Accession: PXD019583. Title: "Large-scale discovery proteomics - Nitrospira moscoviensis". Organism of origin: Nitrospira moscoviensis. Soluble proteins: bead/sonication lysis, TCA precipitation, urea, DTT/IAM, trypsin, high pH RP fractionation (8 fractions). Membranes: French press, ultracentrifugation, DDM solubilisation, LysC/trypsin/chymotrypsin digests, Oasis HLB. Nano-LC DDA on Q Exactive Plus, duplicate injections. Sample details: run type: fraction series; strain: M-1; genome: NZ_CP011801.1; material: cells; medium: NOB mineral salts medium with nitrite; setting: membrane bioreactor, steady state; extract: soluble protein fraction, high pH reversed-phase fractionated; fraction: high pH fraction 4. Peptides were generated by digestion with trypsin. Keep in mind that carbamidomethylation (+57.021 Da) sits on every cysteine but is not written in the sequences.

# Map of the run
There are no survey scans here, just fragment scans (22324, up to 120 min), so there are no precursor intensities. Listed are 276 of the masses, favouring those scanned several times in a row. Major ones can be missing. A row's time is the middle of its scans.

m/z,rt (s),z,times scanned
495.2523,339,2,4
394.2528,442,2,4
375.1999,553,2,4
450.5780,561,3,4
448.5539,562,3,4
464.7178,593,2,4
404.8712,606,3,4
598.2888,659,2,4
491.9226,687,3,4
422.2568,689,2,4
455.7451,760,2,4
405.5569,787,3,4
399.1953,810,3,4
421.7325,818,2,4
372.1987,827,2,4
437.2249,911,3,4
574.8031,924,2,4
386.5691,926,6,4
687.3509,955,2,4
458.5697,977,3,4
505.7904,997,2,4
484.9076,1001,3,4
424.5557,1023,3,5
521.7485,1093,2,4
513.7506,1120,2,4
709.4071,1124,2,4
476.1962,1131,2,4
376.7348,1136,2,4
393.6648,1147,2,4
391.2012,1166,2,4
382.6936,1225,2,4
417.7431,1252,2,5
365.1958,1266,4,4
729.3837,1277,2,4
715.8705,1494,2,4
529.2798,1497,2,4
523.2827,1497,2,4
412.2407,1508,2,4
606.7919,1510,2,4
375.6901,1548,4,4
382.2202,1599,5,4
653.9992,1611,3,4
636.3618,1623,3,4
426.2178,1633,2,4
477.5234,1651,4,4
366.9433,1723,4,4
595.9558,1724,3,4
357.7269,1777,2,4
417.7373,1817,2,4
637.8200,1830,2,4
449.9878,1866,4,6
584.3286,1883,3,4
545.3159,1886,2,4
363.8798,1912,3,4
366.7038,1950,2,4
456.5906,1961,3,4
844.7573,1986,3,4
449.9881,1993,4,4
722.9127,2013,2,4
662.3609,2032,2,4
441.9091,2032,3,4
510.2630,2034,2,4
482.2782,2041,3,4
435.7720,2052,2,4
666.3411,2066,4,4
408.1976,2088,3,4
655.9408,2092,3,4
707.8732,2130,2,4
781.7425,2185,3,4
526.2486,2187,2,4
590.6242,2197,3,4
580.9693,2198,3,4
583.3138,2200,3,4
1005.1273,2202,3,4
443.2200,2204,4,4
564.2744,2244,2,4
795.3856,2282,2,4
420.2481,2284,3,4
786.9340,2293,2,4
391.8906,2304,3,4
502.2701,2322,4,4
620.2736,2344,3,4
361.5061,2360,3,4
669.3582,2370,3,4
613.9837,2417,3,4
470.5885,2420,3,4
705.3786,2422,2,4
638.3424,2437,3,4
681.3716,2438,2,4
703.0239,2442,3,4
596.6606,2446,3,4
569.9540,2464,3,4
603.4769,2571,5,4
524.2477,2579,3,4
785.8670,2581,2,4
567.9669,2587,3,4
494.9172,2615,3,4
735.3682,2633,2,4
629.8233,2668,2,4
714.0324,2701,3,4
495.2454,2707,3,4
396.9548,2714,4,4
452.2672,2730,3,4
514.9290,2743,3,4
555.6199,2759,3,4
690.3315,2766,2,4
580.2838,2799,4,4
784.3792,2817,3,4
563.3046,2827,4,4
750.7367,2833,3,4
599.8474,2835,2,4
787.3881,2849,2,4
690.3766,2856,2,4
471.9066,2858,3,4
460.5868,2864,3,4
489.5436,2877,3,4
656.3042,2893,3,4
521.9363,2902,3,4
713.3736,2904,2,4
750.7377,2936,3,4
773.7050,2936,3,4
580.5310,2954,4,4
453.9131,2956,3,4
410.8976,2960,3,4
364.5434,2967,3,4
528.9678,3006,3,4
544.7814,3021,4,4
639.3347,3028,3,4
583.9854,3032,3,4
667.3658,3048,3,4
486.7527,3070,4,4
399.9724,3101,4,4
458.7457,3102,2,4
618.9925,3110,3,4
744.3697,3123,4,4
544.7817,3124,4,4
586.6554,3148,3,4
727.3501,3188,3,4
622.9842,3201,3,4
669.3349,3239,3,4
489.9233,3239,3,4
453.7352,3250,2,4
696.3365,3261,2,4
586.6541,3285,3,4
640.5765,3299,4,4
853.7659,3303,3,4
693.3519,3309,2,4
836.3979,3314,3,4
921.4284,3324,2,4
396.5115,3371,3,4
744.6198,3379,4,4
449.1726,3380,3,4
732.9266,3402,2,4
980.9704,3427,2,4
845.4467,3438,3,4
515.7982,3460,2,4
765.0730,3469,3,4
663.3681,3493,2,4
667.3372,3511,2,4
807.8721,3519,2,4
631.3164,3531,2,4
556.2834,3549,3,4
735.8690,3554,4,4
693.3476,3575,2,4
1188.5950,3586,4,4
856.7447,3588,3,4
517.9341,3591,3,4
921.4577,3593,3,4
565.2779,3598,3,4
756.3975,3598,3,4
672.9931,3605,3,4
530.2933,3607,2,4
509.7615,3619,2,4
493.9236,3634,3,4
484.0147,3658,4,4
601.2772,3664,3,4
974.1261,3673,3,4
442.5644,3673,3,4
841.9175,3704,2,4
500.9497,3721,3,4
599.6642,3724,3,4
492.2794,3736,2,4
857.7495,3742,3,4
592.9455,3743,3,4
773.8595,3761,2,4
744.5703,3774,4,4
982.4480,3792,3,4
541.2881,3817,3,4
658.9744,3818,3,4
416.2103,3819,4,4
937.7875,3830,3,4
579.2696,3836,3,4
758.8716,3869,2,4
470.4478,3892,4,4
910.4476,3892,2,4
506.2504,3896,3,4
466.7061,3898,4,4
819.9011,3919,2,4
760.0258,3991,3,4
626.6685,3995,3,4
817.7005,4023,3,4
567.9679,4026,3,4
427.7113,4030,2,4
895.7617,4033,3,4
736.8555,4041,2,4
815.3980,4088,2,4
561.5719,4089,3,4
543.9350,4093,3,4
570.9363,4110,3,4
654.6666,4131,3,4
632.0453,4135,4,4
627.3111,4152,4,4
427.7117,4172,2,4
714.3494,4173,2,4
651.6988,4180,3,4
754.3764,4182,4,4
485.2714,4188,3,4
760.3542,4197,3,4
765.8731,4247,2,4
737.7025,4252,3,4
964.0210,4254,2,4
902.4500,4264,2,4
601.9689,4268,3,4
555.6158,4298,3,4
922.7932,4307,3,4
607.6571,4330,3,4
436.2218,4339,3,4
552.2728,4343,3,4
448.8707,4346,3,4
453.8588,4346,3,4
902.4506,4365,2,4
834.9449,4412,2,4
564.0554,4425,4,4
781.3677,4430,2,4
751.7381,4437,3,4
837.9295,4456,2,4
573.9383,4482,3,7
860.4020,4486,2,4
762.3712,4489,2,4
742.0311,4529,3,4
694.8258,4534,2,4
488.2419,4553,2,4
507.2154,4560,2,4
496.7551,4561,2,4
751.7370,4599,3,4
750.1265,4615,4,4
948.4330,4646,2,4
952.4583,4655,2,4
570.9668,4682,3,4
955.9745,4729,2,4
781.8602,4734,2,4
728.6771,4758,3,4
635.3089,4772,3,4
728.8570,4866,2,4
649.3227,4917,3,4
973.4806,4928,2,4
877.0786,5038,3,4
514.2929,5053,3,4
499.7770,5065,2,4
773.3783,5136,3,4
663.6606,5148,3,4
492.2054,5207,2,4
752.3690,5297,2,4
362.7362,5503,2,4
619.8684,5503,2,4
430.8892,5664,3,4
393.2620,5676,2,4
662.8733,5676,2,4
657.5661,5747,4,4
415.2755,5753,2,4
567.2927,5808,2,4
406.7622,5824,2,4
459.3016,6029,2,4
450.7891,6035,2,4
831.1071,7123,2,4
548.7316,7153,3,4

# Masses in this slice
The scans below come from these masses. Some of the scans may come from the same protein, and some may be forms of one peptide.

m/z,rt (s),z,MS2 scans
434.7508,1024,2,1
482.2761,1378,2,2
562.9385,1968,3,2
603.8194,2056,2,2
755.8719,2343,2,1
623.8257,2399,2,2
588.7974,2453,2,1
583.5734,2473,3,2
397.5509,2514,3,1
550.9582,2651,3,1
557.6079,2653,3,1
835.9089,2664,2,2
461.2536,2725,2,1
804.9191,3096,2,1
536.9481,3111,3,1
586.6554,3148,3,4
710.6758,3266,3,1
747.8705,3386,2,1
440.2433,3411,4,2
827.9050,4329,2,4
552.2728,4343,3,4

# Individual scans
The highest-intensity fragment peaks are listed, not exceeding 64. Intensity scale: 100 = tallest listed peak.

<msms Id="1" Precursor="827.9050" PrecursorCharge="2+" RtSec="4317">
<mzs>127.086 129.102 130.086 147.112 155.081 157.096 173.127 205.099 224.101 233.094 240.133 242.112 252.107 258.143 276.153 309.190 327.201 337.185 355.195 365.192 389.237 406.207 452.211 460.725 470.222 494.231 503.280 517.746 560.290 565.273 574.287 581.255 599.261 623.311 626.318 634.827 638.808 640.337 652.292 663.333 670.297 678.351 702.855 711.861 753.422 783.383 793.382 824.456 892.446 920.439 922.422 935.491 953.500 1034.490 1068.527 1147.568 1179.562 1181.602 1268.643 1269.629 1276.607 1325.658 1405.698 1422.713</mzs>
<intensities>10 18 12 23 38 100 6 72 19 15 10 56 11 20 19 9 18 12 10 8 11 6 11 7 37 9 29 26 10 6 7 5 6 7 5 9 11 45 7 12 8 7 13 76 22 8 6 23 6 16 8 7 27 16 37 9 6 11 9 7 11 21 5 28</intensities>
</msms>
Fragment assignments: 127.09 [internal-PG-CO], 129.10 [y1-H2O], 130.09 [y1-NH3], 147.11 [y1], 155.08 [internal-PG], 205.10 [a2], 224.10 [internal-PGS-H2O], 233.09 [b2], 242.11 [internal-PGS], 252.11 [internal-HN], 258.14 [y2-H2O], 276.15 [y2], 355.20 [internal-PGSL], 365.19 [internal-LHN], 389.24 [y3], 470.22 [internal-PGSLD], 494.23 [internal-HNLE], 503.28 [y4], 599.26 [internal-PGSLDE], 623.31 [y5-NH3], 634.83 [y11++], 640.34 [y5], 663.33 [y12++], 702.86 [y13-H2O++], 711.86 [y13++], 753.42 [y6], 824.46 [y7], 935.49 [y8-H2O], 953.50 [y8], 1068.53 [y9], 1181.60 [y10], 1268.64 [y11], 1325.66 [y12], 1405.70 [y13-NH3], 1422.71 [y13]
Hits: {"TMPGSLDEALHNLEK": "confident, 99%"}

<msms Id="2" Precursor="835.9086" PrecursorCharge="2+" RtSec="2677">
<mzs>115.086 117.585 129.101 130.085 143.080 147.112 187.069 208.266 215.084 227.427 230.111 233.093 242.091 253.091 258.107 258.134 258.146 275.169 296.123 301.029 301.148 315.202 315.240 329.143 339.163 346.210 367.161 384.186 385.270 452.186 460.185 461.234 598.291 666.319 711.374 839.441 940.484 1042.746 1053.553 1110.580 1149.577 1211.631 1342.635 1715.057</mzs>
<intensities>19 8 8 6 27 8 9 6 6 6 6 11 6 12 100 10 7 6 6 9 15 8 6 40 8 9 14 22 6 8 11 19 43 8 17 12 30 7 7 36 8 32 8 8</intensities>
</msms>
Fragment assignments: 115.09 [a2], 129.10 [y1-H2O], 130.09 [y1-NH3], 143.08 [b2], 147.11 [y1], 187.07 [internal-AD], 215.08 [internal-MT-H2O], 230.11 [a3], 233.09 [internal-MT], 253.09 [internal-HD], 258.11 [b3], 258.15 [y2-NH3], 275.17 [y2], 301.15 [a4], 329.14 [b4], 346.21 [y3], 452.19 [internal-HDAQ], 460.19 [b5], 461.23 [y4], 598.29 [y5], 711.37 [y6], 839.44 [y7], 940.48 [y8], 1053.55 [y9], 1110.58 [y10], 1211.63 [y11]
Hits: {"AADAMTGLTQLHDAQK": "confident, 99%"}

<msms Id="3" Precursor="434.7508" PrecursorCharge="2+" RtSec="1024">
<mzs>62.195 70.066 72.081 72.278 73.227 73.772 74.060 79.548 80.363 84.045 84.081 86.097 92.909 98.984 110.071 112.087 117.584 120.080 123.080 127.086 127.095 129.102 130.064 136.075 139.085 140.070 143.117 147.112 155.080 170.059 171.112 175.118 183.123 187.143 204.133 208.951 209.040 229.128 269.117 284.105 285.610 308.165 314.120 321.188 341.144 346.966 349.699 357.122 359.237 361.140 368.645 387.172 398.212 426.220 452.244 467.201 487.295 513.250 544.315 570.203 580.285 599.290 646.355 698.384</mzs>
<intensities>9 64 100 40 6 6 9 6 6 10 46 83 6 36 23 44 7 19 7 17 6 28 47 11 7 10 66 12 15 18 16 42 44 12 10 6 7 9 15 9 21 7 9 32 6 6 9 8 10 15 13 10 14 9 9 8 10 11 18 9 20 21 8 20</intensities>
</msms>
Fragment assignments: 70.07 [immonium P], 72.08 [immonium V], 84.05 [immonium Q-NH3], 86.10 [immonium L/I], 112.09 [immonium R-NH3], 143.12 [a2], 171.11 [b2], 175.12 [y1], 321.19 [y6++], 349.70 [y7++], 359.24 [y3], 487.30 [y4], 544.32 [y5], 698.38 [y7]
Hits: {"AVGPGQAIR": "confident, 99%"}

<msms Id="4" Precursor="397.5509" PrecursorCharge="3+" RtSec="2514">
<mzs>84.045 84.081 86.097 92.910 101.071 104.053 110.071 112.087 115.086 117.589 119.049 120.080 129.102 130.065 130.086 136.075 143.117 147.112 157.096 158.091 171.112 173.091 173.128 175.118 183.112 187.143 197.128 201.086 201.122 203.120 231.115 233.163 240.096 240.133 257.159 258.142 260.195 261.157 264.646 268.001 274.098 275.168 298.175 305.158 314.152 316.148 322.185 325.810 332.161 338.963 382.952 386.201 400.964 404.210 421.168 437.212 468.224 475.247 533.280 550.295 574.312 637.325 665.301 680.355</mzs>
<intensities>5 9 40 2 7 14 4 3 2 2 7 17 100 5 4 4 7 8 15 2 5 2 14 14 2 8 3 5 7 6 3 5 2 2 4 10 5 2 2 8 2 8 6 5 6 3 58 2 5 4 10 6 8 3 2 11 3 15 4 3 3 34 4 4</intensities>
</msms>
Fragment assignments: 84.05 [immonium E-H2O], 84.08 [immonium K-NH3], 86.10 [immonium L/I], 101.07 [immonium Q], 104.05 [immonium M], 129.10 [y1-H2O], 130.09 [y1-NH3], 147.11 [y1], 203.12 [a2], 231.12 [b2], 257.16 [y2-H2O], 258.14 [y2-NH3], 275.17 [y2], 314.15 [b3-H2O], 332.16 [b3], 386.20 [y3-H2O], 404.21 [y3], 475.25 [y4], 574.31 [y5]
Hits: {"MVTITAVAEQK": "confident, 99%"}

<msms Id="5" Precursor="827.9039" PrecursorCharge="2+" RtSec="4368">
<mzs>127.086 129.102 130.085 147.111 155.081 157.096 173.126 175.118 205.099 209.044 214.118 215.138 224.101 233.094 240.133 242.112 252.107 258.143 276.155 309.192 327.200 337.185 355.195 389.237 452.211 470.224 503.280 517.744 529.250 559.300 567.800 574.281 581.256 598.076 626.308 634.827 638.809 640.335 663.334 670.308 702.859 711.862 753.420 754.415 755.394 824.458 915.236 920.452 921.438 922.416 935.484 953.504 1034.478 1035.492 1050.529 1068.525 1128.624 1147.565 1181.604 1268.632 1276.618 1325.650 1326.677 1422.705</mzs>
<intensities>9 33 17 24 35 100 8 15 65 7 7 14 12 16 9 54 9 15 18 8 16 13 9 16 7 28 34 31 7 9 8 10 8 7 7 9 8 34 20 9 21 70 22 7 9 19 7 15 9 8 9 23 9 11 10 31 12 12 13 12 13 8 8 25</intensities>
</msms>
Same precursor as scan 1. Recurring here: scan 1's y9, y10, y11, y11++, y12, y12++, y13 and y13++.
Fragment assignments: 127.09 [internal-PG-CO], 129.10 [y1-H2O], 130.09 [y1-NH3], 147.11 [y1], 155.08 [internal-PG], 205.10 [a2], 224.10 [internal-PGS-H2O], 233.09 [b2], 242.11 [internal-PGS], 252.11 [internal-HN], 258.14 [y2-H2O], 276.16 [y2], 355.20 [internal-PGSL], 389.24 [y3], 470.22 [internal-PGSLD], 503.28 [y4], 626.31 [y11-NH3++], 634.83 [y11++], 640.34 [y5], 663.33 [y12++], 702.86 [y13-H2O++], 711.86 [y13++], 753.42 [y6], 824.46 [y7], 935.48 [y8-H2O], 953.50 [y8], 1050.53 [y9-H2O], 1068.53 [y9], 1181.60 [y10], 1268.63 [y11], 1325.65 [y12], 1422.71 [y13]
Hits: {"TMPGSLDEALHNLEK": "confident, 99%"}

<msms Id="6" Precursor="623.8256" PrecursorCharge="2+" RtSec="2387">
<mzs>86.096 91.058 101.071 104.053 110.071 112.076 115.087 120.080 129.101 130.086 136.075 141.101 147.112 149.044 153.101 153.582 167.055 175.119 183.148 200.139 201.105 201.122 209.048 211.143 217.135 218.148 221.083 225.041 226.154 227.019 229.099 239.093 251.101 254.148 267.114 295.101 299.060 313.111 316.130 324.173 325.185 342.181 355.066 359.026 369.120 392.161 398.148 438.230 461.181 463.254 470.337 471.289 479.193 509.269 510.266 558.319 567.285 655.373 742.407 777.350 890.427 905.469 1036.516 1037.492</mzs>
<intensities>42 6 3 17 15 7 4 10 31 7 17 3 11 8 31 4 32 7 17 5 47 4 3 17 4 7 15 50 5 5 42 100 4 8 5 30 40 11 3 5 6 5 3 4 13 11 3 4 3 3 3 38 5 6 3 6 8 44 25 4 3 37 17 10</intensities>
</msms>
Fragment assignments: 86.10 [immonium L/I], 104.05 [immonium M], 129.10 [y1-H2O], 130.09 [y1-NH3], 136.08 [immonium Y], 147.11 [y1], 183.15 [a2], 200.14 [y2-H2O], 201.12 [y2-NH3], 211.14 [b2], 218.15 [y2], 324.17 [b3-H2O], 325.19 [internal-PK(+27.99)A], 342.18 [b3], 392.16 [internal-PMY], 438.23 [internal-PSPK(+27.99)], 471.29 [y4], 479.19 [internal-PMYS], 509.27 [internal-PSPK(+27.99)A], 558.32 [y5], 567.29 [y10++], 655.37 [y6], 742.41 [y7], 905.47 [y8], 1036.52 [y9]
Hits: {"IPMYSPSPK(+27.99)AK": "probable, 90%"}

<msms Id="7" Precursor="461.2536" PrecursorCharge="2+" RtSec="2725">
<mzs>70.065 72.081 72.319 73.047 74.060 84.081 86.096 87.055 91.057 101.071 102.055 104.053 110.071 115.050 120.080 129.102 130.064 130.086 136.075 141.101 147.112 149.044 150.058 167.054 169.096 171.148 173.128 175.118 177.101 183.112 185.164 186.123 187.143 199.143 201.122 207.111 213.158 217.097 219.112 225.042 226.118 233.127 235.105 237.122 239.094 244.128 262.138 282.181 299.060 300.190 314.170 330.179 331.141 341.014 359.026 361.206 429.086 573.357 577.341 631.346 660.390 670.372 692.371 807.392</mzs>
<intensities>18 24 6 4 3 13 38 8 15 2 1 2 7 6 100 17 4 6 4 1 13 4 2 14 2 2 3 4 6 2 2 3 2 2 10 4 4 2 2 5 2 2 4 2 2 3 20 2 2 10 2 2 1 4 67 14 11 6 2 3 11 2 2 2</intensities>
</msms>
Fragment assignments: 72.08 [immonium V], 84.08 [immonium K-NH3], 86.10 [immonium L/I], 87.06 [a2], 115.05 [b2], 120.08 [immonium F], 129.10 [y1-H2O], 130.09 [y1-NH3], 147.11 [y1], 171.15 [internal-VV-CO], 173.13 [internal-SL-CO], 183.11 [internal-SL-H2O], 185.16 [internal-LV-CO], 199.14 [internal-VV], 201.12 [internal-SL], 207.11 [internal-FS-CO], 213.16 [internal-LV], 217.10 [internal-FS-H2O], 235.11 [internal-FS], 244.13 [y2-H2O], 262.14 [y2], 282.18 [internal-SLV-H2O], 300.19 [internal-SLV], 314.17 [internal-VVD], 331.14 [b4-H2O], 361.21 [y3], 573.36 [y5], 660.39 [y6]
Hits: {"GGFSLVVDK": "confident, 99%"}

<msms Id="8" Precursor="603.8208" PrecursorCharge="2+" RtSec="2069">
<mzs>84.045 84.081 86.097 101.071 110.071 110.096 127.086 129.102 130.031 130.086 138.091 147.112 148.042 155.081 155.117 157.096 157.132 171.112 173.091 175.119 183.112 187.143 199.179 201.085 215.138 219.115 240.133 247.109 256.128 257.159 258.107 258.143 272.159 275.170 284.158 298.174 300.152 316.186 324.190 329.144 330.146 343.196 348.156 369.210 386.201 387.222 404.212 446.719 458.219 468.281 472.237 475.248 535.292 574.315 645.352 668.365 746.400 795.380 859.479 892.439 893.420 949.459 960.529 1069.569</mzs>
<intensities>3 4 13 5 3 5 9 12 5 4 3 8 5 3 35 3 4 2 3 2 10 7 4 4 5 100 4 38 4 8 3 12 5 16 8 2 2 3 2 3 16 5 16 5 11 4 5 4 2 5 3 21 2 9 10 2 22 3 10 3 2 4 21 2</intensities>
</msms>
Relative to scan 4, the neutral mass is about 16.00 Da heavier. The peaks in common include that scan's y1, y2, y3, y4 and y5. Moved by the same mass: scan 4's b2 to 247.11, b3 to 348.16.
Fragment assignments: 84.05 [immonium E-H2O], 84.08 [immonium K-NH3], 86.10 [immonium L/I], 101.07 [immonium Q], 129.10 [y1-H2O], 130.09 [y1-NH3], 147.11 [y1], 155.08 [internal-TA-H2O], 171.11 [internal-AV], 173.09 [internal-TA], 183.11 [b2-CH4SO], 187.14 [internal-TI-CO], 201.09 [internal-AE], 215.14 [internal-TI], 219.12 [a2], 247.11 [b2], 257.16 [y2-H2O], 258.11 [internal-EQ], 258.14 [y2-NH3], 272.16 [internal-TAV], 275.17 [y2], 284.16 [b3-CH4SO], 298.17 [internal-TIT-H2O], 300.15 [internal-VAE], 316.19 [internal-TIT], 329.14 [internal-AEQ], 330.15 [b3-H2O], 343.20 [internal-TAVA], 348.16 [b3], 386.20 [y3-H2O], 387.22 [internal-TITA], 404.21 [y3], 458.22 [y4-NH3], 475.25 [y4], 574.32 [y5], 645.35 [y6], 746.40 [y7], 859.48 [y8], 960.53 [y9]
Hits: {"M(+15.99)VTITAVAEQK": "confident, 99%"}

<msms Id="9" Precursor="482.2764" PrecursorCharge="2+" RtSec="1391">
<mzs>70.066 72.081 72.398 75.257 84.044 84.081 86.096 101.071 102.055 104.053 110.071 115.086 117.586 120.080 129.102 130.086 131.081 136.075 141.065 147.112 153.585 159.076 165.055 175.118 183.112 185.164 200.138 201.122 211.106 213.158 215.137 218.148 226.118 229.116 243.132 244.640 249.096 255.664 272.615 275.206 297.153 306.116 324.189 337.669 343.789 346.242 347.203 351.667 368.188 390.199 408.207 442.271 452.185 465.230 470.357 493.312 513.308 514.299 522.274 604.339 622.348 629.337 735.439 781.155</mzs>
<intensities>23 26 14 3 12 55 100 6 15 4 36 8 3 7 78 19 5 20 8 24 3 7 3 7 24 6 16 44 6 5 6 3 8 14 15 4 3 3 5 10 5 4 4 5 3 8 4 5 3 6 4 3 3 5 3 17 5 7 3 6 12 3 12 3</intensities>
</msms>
Fragment assignments: 72.08 [immonium V], 84.04 [immonium E-H2O], 84.08 [immonium K-NH3], 86.10 [immonium L/I], 102.06 [a1], 120.08 [immonium F], 129.10 [y1-H2O], 130.09 [y1-NH3], 147.11 [y1], 185.16 [internal-VL-CO], 200.14 [internal-AK], 201.12 [a2], 211.11 [b2-H2O], 213.16 [internal-VL], 215.14 [internal-LE-CO], 229.12 [b2], 243.13 [internal-LE], 275.21 [y2], 324.19 [b3-H2O], 346.24 [y3], 347.20 [internal-FAK], 390.20 [internal-LEF], 493.31 [y4], 604.34 [y5-H2O], 622.35 [y5], 735.44 [y6]
Hits: {"EVLEFAKK": "confident, 99%"}

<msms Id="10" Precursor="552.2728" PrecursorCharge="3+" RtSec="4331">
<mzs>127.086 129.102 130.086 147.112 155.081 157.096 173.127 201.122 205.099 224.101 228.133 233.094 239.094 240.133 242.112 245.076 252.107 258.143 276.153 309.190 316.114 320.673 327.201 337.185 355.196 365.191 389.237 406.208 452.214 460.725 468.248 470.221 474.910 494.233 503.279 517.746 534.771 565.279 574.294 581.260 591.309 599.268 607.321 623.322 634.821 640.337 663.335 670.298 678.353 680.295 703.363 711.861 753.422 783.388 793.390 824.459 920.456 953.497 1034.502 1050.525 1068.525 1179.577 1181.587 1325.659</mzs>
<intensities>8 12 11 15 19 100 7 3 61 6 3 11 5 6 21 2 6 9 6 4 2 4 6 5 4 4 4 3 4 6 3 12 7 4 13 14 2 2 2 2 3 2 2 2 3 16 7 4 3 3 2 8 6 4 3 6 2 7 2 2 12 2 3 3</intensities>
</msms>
Same neutral mass as scan 1, in a different charge state and at about the same time. The peaks in common include that scan's y6, y7, y8, y9, y11++, y12, y12++ and y13++.
Fragment assignments: 127.09 [internal-PG-CO], 129.10 [y1-H2O], 130.09 [y1-NH3], 147.11 [y1], 155.08 [internal-PG], 173.13 [internal-SL-CO], 201.12 [internal-SL], 205.10 [a2], 224.10 [internal-PGS-H2O], 228.13 [internal-NL], 233.09 [b2], 242.11 [internal-PGS], 245.08 [internal-DE], 252.11 [internal-HN], 258.14 [y2-H2O], 276.15 [y2], 316.11 [internal-DEA], 320.67 [y5++], 355.20 [internal-PGSL], 365.19 [internal-LHN], 389.24 [y3], 468.25 [y8-H2O++], 470.22 [internal-PGSLD], 474.91 [y13+++], 494.23 [internal-HNLE], 503.28 [y4], 534.77 [y9++], 591.31 [y10++], 634.82 [y11++], 640.34 [y5], 663.34 [y12++], 711.86 [y13++], 753.42 [y6], 824.46 [y7], 953.50 [y8], 1068.53 [y9], 1325.66 [y12]
Hits: {"TMPGSLDEALHNLEK": "confident, 99%"}

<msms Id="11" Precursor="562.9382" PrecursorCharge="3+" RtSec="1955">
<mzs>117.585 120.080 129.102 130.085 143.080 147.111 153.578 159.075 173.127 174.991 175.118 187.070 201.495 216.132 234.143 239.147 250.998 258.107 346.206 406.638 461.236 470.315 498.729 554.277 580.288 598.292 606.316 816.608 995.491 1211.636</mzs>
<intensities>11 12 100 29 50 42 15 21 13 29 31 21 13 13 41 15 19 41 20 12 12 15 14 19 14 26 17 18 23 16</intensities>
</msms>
Against scan 2, this peptide measures about 15.99 Da heavier. Shared peaks include scan 2's b2, b3, y1, y3, y4, y5 and y11.
Fragment assignments: 129.10 [y1-H2O], 130.09 [y1-NH3], 143.08 [b2], 147.11 [y1], 258.11 [b3], 346.21 [y3], 461.24 [y4], 580.29 [y5-H2O], 598.29 [y5], 606.32 [y11++], 1211.64 [y11]
Hits: {"AADAM(+15.99)TGLTQLHDAQK": "probable, 90%"}

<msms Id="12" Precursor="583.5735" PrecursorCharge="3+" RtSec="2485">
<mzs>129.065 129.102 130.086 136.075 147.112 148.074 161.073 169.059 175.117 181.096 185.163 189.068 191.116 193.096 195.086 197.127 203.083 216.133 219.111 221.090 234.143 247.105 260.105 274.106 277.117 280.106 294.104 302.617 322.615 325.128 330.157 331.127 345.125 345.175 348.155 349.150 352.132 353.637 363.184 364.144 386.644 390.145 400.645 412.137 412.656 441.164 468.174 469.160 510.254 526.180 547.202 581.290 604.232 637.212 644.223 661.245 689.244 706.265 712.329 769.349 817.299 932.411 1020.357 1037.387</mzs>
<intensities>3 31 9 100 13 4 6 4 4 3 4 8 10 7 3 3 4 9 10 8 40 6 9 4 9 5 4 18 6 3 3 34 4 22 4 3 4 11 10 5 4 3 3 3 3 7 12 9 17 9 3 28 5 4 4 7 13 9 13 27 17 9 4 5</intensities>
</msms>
Fragment assignments: 129.10 [y1-H2O], 130.09 [y1-NH3], 136.08 [immonium Y], 147.11 [y1], 161.07 [internal-GM-CO], 189.07 [internal-GM], 191.12 [internal-AF-CO], 193.10 [internal-GY-CO], 195.09 [internal-HG], 203.08 [internal-MA], 216.13 [y2-H2O], 219.11 [internal-AF], 221.09 [internal-GY], 234.14 [y2], 260.11 [internal-GMA], 277.12 [internal-FE], 345.13 [b7++], 345.18 [y3-H2O], 348.16 [y6-NH3++], 349.15 [internal-GYQ], 352.13 [internal-YGM], 363.18 [y3], 400.65 [b8-NH3++], 412.14 [internal-GGCH], 441.16 [a5], 469.16 [b5], 510.25 [y4], 526.18 [b6], 581.29 [y5], 661.25 [a7], 689.24 [b7], 712.33 [y6], 769.35 [y7], 817.30 [b8], 932.41 [y8], 1020.36 [b10-NH3], 1037.39 [b10]
Hits: {"GGGCHGYQYGMAFESK": "confident, 99%"}

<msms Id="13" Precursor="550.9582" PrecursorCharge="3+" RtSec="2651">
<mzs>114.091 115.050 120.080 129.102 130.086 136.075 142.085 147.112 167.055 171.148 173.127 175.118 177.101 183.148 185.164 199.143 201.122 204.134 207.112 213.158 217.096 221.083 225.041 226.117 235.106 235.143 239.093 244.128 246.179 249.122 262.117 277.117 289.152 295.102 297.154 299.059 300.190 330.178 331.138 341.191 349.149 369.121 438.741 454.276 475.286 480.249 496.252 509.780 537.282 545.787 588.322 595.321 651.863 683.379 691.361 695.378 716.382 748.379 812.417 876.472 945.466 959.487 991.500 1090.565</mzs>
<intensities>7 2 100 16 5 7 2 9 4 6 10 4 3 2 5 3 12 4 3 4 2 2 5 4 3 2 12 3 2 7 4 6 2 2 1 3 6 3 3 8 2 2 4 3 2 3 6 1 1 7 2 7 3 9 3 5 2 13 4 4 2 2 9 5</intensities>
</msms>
Against scan 7, this peptide measures about 729.36 Da heavier. The peaks in common include scan 7's b2 and y1. Shifted by that mass: that scan's y2 to 991.50 (y9 here), y3 to 1090.57 (y10 here).
Fragment assignments: 115.05 [b2], 120.08 [immonium F], 129.10 [y1-H2O], 130.09 [y1-NH3], 147.11 [y1], 171.15 [internal-VV-CO], 173.13 [internal-SL-CO], 185.16 [internal-LV-CO], 199.14 [internal-VV], 201.12 [internal-SL], 207.11 [internal-FS-CO], 213.16 [internal-LV], 217.10 [internal-FS-H2O], 235.11 [internal-FS], 244.13 [internal-DK], 246.18 [y2], 262.12 [b3], 300.19 [internal-SLV], 331.14 [b4-H2O], 349.15 [b4], 438.74 [y8++], 475.29 [y4], 496.25 [y9++], 545.79 [y10++], 595.32 [y11++], 651.86 [y12++], 691.36 [y6], 695.38 [y13++], 748.38 [y7], 876.47 [y8], 991.50 [y9], 1090.57 [y10]
Hits: {"GGFSLVVDKGSEQTVK": "confident, 99%"}

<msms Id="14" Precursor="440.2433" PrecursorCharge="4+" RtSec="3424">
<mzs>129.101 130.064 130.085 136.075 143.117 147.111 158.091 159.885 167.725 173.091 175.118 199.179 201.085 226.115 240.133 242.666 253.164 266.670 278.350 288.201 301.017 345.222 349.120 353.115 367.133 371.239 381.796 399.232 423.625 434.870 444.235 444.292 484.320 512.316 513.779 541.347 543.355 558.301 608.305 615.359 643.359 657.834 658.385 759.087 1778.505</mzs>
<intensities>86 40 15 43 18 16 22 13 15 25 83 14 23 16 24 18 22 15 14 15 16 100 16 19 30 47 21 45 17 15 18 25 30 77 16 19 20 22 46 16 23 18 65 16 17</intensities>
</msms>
Fragment assignments: 158.09 [y1-NH3], 173.09 [internal-AE-CO], 175.12 [y1], 201.09 [internal-AE], 253.16 [b2-NH3], 288.20 [y2], 345.22 [y3], 371.24 [a3], 399.23 [b3], 444.29 [y4], 484.32 [a4], 512.32 [b4], 513.78 [y9-H2O++], 543.36 [y5], 558.30 [y10++], 608.31 [b10++], 615.36 [a5], 643.36 [b5], 657.83 [b11++], 658.39 [y6]
Hits: {"IRELMAEEKDVVGLR": "confident, 99%"}

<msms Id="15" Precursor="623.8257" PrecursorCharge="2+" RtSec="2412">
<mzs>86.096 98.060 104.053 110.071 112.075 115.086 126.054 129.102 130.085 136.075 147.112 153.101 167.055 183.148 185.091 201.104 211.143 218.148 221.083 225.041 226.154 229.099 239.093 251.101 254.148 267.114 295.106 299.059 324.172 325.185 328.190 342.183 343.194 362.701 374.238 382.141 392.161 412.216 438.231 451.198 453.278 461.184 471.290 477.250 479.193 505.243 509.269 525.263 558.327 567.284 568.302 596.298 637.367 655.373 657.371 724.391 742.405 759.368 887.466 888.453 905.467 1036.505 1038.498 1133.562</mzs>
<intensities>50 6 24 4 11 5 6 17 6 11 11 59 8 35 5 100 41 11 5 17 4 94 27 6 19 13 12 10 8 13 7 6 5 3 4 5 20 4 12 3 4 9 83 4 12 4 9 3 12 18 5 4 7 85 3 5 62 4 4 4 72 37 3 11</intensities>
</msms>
Same precursor as scan 6 and at about the same time. Recurring here: scan 6's y2, y4, y5, y6, y7, y8, y9 and y10++.
Fragment assignments: 86.10 [immonium L/I], 104.05 [immonium M], 129.10 [y1-H2O], 130.09 [y1-NH3], 136.08 [immonium Y], 147.11 [y1], 183.15 [a2], 185.09 [internal-SP], 201.10 [internal-PM-CO], 211.14 [b2], 218.15 [y2], 226.15 [internal-PK(+27.99)-CO], 229.10 [internal-PM], 251.10 [internal-YS], 254.15 [internal-PK(+27.99)], 324.17 [b3-H2O], 325.19 [internal-PK(+27.99)A], 328.19 [y6++], 342.18 [b3], 362.70 [y7-H2O++], 374.24 [y3], 382.14 [internal-MYS], 392.16 [internal-PMY], 412.22 [internal-SPK(+27.99)A], 438.23 [internal-PSPK(+27.99)], 453.28 [y4-H2O], 471.29 [y4], 477.25 [a4], 479.19 [internal-PMYS], 505.24 [b4], 509.27 [internal-PSPK(+27.99)A], 558.33 [y5], 567.28 [y10++], 637.37 [y6-H2O], 655.37 [y6], 724.39 [y7-H2O], 742.41 [y7], 905.47 [y8], 1036.51 [y9], 1133.56 [y10]
Hits: {"IPMYSPSPK(+27.99)AK": "probable, 90%"}

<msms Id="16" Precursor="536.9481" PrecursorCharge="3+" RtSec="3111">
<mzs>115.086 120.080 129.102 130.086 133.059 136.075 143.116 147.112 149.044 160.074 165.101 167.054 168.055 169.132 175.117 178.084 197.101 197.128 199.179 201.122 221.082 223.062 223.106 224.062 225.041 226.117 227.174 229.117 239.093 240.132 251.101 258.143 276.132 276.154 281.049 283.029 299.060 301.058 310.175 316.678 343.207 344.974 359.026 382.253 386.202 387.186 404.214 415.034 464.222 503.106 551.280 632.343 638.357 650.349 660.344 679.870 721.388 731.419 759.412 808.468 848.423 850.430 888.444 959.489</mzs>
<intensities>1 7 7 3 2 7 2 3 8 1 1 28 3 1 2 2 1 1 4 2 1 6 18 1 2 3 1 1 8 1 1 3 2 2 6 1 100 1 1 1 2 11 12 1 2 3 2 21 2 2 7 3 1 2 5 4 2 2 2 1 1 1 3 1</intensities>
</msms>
Fragment assignments: 120.08 [immonium F], 129.10 [y1-H2O], 130.09 [y1-NH3], 136.08 [immonium Y], 147.11 [y1], 223.11 [a2], 251.10 [b2], 258.14 [y2-H2O], 276.15 [y2], 386.20 [y3-H2O], 387.19 [y3-NH3], 404.21 [y3], 464.22 [b4], 551.28 [y4], 632.34 [y5-H2O], 650.35 [y5], 660.34 [b6], 679.87 [y12++], 721.39 [y6], 731.42 [a7], 759.41 [b7], 850.43 [y7], 888.44 [b8], 959.49 [b9]
Hits: {"SYGRPVVEAVFQEK": "confident, 99%"}

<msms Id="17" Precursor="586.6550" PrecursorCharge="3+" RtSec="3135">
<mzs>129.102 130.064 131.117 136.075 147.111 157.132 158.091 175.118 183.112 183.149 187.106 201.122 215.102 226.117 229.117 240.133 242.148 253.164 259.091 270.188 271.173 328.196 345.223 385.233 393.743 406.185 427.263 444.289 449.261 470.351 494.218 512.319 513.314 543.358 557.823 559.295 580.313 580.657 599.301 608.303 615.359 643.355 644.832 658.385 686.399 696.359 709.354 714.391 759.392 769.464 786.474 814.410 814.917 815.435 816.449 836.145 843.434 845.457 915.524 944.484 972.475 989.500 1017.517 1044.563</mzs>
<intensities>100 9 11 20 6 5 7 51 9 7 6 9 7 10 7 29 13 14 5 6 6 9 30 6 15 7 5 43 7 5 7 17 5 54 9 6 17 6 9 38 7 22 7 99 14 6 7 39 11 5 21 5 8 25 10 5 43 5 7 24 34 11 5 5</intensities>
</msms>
The same neutral mass as scan 14, in a different charge state, but 5 min earlier. The peaks in common include that scan's b4, b5, b10++, y1, y3, y4, y5 and y6.
Fragment assignments: 158.09 [y1-NH3], 175.12 [y1], 187.11 [internal-DV-CO], 215.10 [internal-DV], 253.16 [b2-NH3], 259.09 [internal-EE], 270.19 [b2], 271.17 [y2-NH3], 328.20 [y3-NH3], 345.22 [y3], 385.23 [y7-NH3++], 393.74 [y7++], 427.26 [y4-NH3], 444.29 [y4], 449.26 [y8-H2O++], 512.32 [b4], 543.36 [y5], 580.66 [parent-H2O+++], 599.30 [b10-H2O++], 608.30 [b10++], 615.36 [a5], 643.36 [b5], 658.39 [y6], 686.40 [a6], 714.39 [b6], 786.47 [y7], 815.44 [a7], 843.43 [b7], 915.52 [y8], 944.48 [a8], 972.48 [b8], 1044.56 [y9]
Hits: {"IRELMAEEKDVVGLR": "confident, 99%"}

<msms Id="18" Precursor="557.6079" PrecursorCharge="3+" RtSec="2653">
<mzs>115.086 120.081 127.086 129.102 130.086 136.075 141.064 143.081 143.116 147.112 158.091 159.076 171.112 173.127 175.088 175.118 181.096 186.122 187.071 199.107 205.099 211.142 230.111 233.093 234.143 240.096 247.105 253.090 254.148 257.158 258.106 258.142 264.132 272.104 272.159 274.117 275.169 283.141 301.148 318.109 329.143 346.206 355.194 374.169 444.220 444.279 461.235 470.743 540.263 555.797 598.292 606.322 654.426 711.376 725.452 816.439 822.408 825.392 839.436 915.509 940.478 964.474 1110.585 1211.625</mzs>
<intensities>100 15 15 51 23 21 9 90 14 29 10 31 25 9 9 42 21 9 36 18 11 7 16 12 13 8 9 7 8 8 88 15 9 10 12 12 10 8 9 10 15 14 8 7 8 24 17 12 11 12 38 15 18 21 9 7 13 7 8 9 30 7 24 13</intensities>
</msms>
The same neutral mass as scan 2, at another charge and at about the same time. The peaks in common include that scan's y3, y4, y5, y6, y7, y8, y10 and y11.
Fragment assignments: 115.09 [a2], 129.10 [y1-H2O], 130.09 [y1-NH3], 141.06 [internal-TG-H2O], 143.08 [b2], 143.12 [internal-GL-CO], 147.11 [y1], 159.08 [internal-TG], 171.11 [internal-GL], 187.07 [internal-AD], 205.10 [internal-MT-CO], 230.11 [a3], 233.09 [internal-MT], 240.10 [b3-H2O], 253.09 [internal-HD], 254.15 [internal-TGL-H2O], 257.16 [y2-H2O], 258.11 [b3], 258.14 [y2-NH3], 272.16 [internal-TGL], 275.17 [y2], 301.15 [a4], 318.11 [internal-DAM], 329.14 [b4], 346.21 [y3], 461.24 [y4], 470.74 [y8++], 555.80 [y10++], 598.29 [y5], 606.32 [y11++], 711.38 [y6], 822.41 [y7-NH3], 839.44 [y7], 940.48 [y8], 1110.59 [y10], 1211.63 [y11]
Hits: {"AADAMTGLTQLHDAQK": "confident, 99%"}

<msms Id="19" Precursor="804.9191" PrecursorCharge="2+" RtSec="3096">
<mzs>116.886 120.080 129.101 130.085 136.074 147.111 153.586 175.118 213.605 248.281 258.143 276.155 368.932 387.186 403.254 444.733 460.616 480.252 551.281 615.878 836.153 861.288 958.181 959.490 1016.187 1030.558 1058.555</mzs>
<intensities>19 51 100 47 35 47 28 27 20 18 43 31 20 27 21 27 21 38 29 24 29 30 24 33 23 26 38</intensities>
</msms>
The same neutral mass as scan 16, at another charge and at about the same time. The peaks in common include that scan's b9, y1, y2 and y4.
Fragment assignments: 120.08 [immonium F], 129.10 [y1-H2O], 130.09 [y1-NH3], 136.07 [immonium Y], 147.11 [y1], 258.14 [y2-H2O], 276.16 [y2], 387.19 [y3-NH3], 444.73 [b8++], 480.25 [b9++], 551.28 [y4], 959.49 [b9], 1030.56 [y9-H2O], 1058.56 [b10]
Hits: {"SYGRPVVEAVFQEK": "probable, 90%"}

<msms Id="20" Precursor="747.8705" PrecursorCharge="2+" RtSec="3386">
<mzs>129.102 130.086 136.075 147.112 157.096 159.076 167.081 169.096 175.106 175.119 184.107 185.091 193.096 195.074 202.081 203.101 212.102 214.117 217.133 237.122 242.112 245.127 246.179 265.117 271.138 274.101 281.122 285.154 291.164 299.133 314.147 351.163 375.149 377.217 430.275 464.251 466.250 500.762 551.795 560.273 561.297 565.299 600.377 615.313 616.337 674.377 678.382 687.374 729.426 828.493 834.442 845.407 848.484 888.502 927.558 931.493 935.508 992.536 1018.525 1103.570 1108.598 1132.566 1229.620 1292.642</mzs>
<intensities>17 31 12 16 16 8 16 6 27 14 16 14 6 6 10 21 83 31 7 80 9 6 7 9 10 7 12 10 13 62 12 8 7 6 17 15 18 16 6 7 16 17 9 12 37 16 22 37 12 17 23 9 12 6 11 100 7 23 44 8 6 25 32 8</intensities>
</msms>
Fragment assignments: 129.10 [y1-H2O], 130.09 [y1-NH3], 147.11 [y1], 175.11 [a2], 185.09 [b2-H2O], 202.08 [internal-GSG], 203.10 [b2], 242.11 [b3-H2O], 246.18 [y2], 274.10 [internal-TGD], 375.15 [b4], 377.22 [y3], 464.25 [y4], 551.80 [y11-H2O++], 565.30 [y5], 678.38 [y6], 848.48 [y8], 935.51 [y9], 992.54 [y10], 1103.57 [y11-NH3], 1292.64 [y13]
Hits: {"TTGDQGSGILTSMVK": "confident, 99%"}
Further peaks fit a co-eluting peptide: VNATGYTILGNVSGK (2+, m/z 747.40): 214.12 [b2], 285.15 [b3], 291.16 [y3], 561.30 [y6], 674.38 [y7], 1108.60 [y11]

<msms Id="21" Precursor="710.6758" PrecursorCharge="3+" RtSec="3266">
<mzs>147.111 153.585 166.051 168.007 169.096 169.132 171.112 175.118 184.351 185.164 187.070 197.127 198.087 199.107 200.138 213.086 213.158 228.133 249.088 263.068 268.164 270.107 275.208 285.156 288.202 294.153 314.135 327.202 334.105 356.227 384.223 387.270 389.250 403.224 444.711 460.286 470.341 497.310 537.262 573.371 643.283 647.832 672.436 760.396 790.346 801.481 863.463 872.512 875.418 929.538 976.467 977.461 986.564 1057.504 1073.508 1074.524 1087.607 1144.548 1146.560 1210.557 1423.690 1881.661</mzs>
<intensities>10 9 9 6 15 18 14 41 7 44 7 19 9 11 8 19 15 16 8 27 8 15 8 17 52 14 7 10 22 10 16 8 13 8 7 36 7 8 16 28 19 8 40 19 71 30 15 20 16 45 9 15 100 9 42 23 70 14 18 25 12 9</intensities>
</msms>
Fragment assignments: 175.12 [y1], 268.16 [internal-PVA], 288.20 [y2], 294.15 [b2], 314.14 [internal-PTD], 403.22 [y3], 537.26 [y9++], 643.28 [b5], 760.40 [y6], 790.35 [b6], 875.42 [y7], 976.47 [y8], 1057.50 [b9], 1073.51 [y9], 1144.55 [y10]
Hits: {"HK(+27.99)EGYFPVAPTDTQQDIR": "likely, 70%", "(+27.99)-HKEGYFPVAPTDTQQDIR": "unlikely, 15%"}
The doubt is over which residue is modified.

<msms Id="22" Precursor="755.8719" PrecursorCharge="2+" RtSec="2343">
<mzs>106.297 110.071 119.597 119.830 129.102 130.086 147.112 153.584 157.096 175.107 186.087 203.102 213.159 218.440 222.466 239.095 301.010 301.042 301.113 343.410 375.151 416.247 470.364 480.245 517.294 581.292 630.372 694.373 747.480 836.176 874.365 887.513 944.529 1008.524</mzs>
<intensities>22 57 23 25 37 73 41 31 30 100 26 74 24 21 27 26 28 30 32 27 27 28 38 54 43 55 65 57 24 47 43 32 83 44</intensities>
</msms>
Compared with scan 20, this peptide measures about 16.00 Da heavier. The peaks in common include scan 20's b2, b4 and y1. Shifted by that mass: that scan's y4 to 480.25, y5 to 581.29, y6 to 694.37, y10 to 1008.52.
Fragment assignments: 129.10 [y1-H2O], 130.09 [y1-NH3], 147.11 [y1], 175.11 [a2], 203.10 [b2], 301.11 [internal-GDQ], 375.15 [b4], 416.25 [y4-CH4SO], 480.25 [y4], 517.29 [y5-CH4SO], 581.29 [y5], 694.37 [y6], 887.51 [y9-CH4SO], 944.53 [y10-CH4SO], 1008.52 [y10]
Hits: {"TTGDQGSGILTSM(+15.99)VK": "confident, 99%"}

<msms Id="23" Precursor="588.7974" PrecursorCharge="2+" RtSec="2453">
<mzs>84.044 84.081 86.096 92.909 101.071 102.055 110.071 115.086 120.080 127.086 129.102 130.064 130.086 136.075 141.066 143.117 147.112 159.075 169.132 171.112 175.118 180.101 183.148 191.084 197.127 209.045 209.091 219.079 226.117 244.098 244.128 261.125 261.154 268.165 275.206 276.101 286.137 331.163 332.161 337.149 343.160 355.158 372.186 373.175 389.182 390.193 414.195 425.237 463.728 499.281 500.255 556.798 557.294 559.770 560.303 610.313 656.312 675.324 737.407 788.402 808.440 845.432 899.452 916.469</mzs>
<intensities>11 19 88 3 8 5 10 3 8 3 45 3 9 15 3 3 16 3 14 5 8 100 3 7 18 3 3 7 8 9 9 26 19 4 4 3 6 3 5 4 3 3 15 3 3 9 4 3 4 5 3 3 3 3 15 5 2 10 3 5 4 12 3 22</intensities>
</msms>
Fragment assignments: 84.04 [immonium E-H2O], 84.08 [immonium K-NH3], 86.10 [immonium L/I], 102.06 [immonium E], 129.10 [y1-H2O], 130.09 [y1-NH3], 143.12 [internal-GL-CO], 147.11 [y1], 171.11 [internal-GL], 191.08 [internal-M(+15.99)A-CO], 197.13 [b2-CH4SO], 219.08 [internal-M(+15.99)A], 244.13 [y2-NH3], 261.13 [b2], 261.15 [y2], 268.17 [b3-CH4SO], 276.10 [internal-M(+15.99)AG], 286.14 [internal-GLD], 332.16 [b3], 343.16 [internal-GLDG], 372.19 [y3-H2O], 373.18 [y3-NH3], 389.18 [b4], 390.19 [y3], 414.20 [internal-GIEN], 556.80 [parent-CH4SO++], 560.30 [y5], 610.31 [b7-CH4SO], 656.31 [b7-H2O], 675.32 [y6], 788.40 [y7], 845.43 [y8], 899.45 [y9-NH3], 916.47 [y9]
Hits: {"LM(+15.99)AGLDGIENK": "confident, 99%"}

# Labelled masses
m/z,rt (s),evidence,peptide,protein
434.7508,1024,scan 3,AVGPGQAIR,moeA
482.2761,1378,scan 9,EVLEFAKK,glnA
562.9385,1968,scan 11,AADAM(+15.99)TGLTQLHDAQK,moeA
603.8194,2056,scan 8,M(+15.99)VTITAVAEQK,erpA
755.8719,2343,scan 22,TTGDQGSGILTSM(+15.99)VK,moeA
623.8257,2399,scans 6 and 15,IPMYSPSPK(+27.99)AK,glnA
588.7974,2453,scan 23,LM(+15.99)AGLDGIENK,glnA
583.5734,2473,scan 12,GGGCHGYQYGMAFESK,erpA
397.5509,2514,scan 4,MVTITAVAEQK,erpA
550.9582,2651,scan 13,GGFSLVVDKGSEQTVK,Putative Periplasmic chaperone Skp (A0A0K2GB62)
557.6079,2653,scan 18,AADAMTGLTQLHDAQK,moeA
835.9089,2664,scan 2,AADAMTGLTQLHDAQK,moeA
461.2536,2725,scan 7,GGFSLVVDK,Putative Periplasmic chaperone Skp (A0A0K2GB62)
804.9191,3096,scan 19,SYGRPVVEAVFQEK,moeA
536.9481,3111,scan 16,SYGRPVVEAVFQEK,moeA
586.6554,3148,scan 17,IRELMAEEKDVVGLR,erpA
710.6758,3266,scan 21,HK(+27.99)EGYFPVAPTDTQQDIR (site uncertain),glnA
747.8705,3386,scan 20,TTGDQGSGILTSMVK,moeA
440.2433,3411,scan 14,IRELMAEEKDVVGLR,erpA
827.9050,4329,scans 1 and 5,TMPGSLDEALHNLEK,glnA
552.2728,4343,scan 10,TMPGSLDEALHNLEK,glnA

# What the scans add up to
- Scans 1, 5, 6, 9, 10, 15, 21 and 23: 5 peptides of Glutamine synthetase (glnA, A0A0K2G9R8). These scans cover residues 5-12, 174-191, 344-354, 375-385 and 409-423 of its 469 residues.
- Scans 2, 3, 11, 16, 18, 19, 20 and 22: 4 peptides of Molybdopterin molybdenumtransferase (moeA, A0A0K2GGH8). These scans cover residues 3-18, 97-105, 332-345 and 371-385 of its 432 residues.
- Scans 4, 8, 12, 14 and 17: 3 peptides of Iron-sulfur cluster insertion protein ErpA 2 (erpA, A0A0K2GHP6). These scans cover residues 1-26 and 31-46 of its 106 residues.
- Scans 7 and 13: 2 peptides of Putative Periplasmic chaperone Skp (NITMOv2_1689, A0A0K2GB62). These scans cover residues 143-158 of its 182 residues.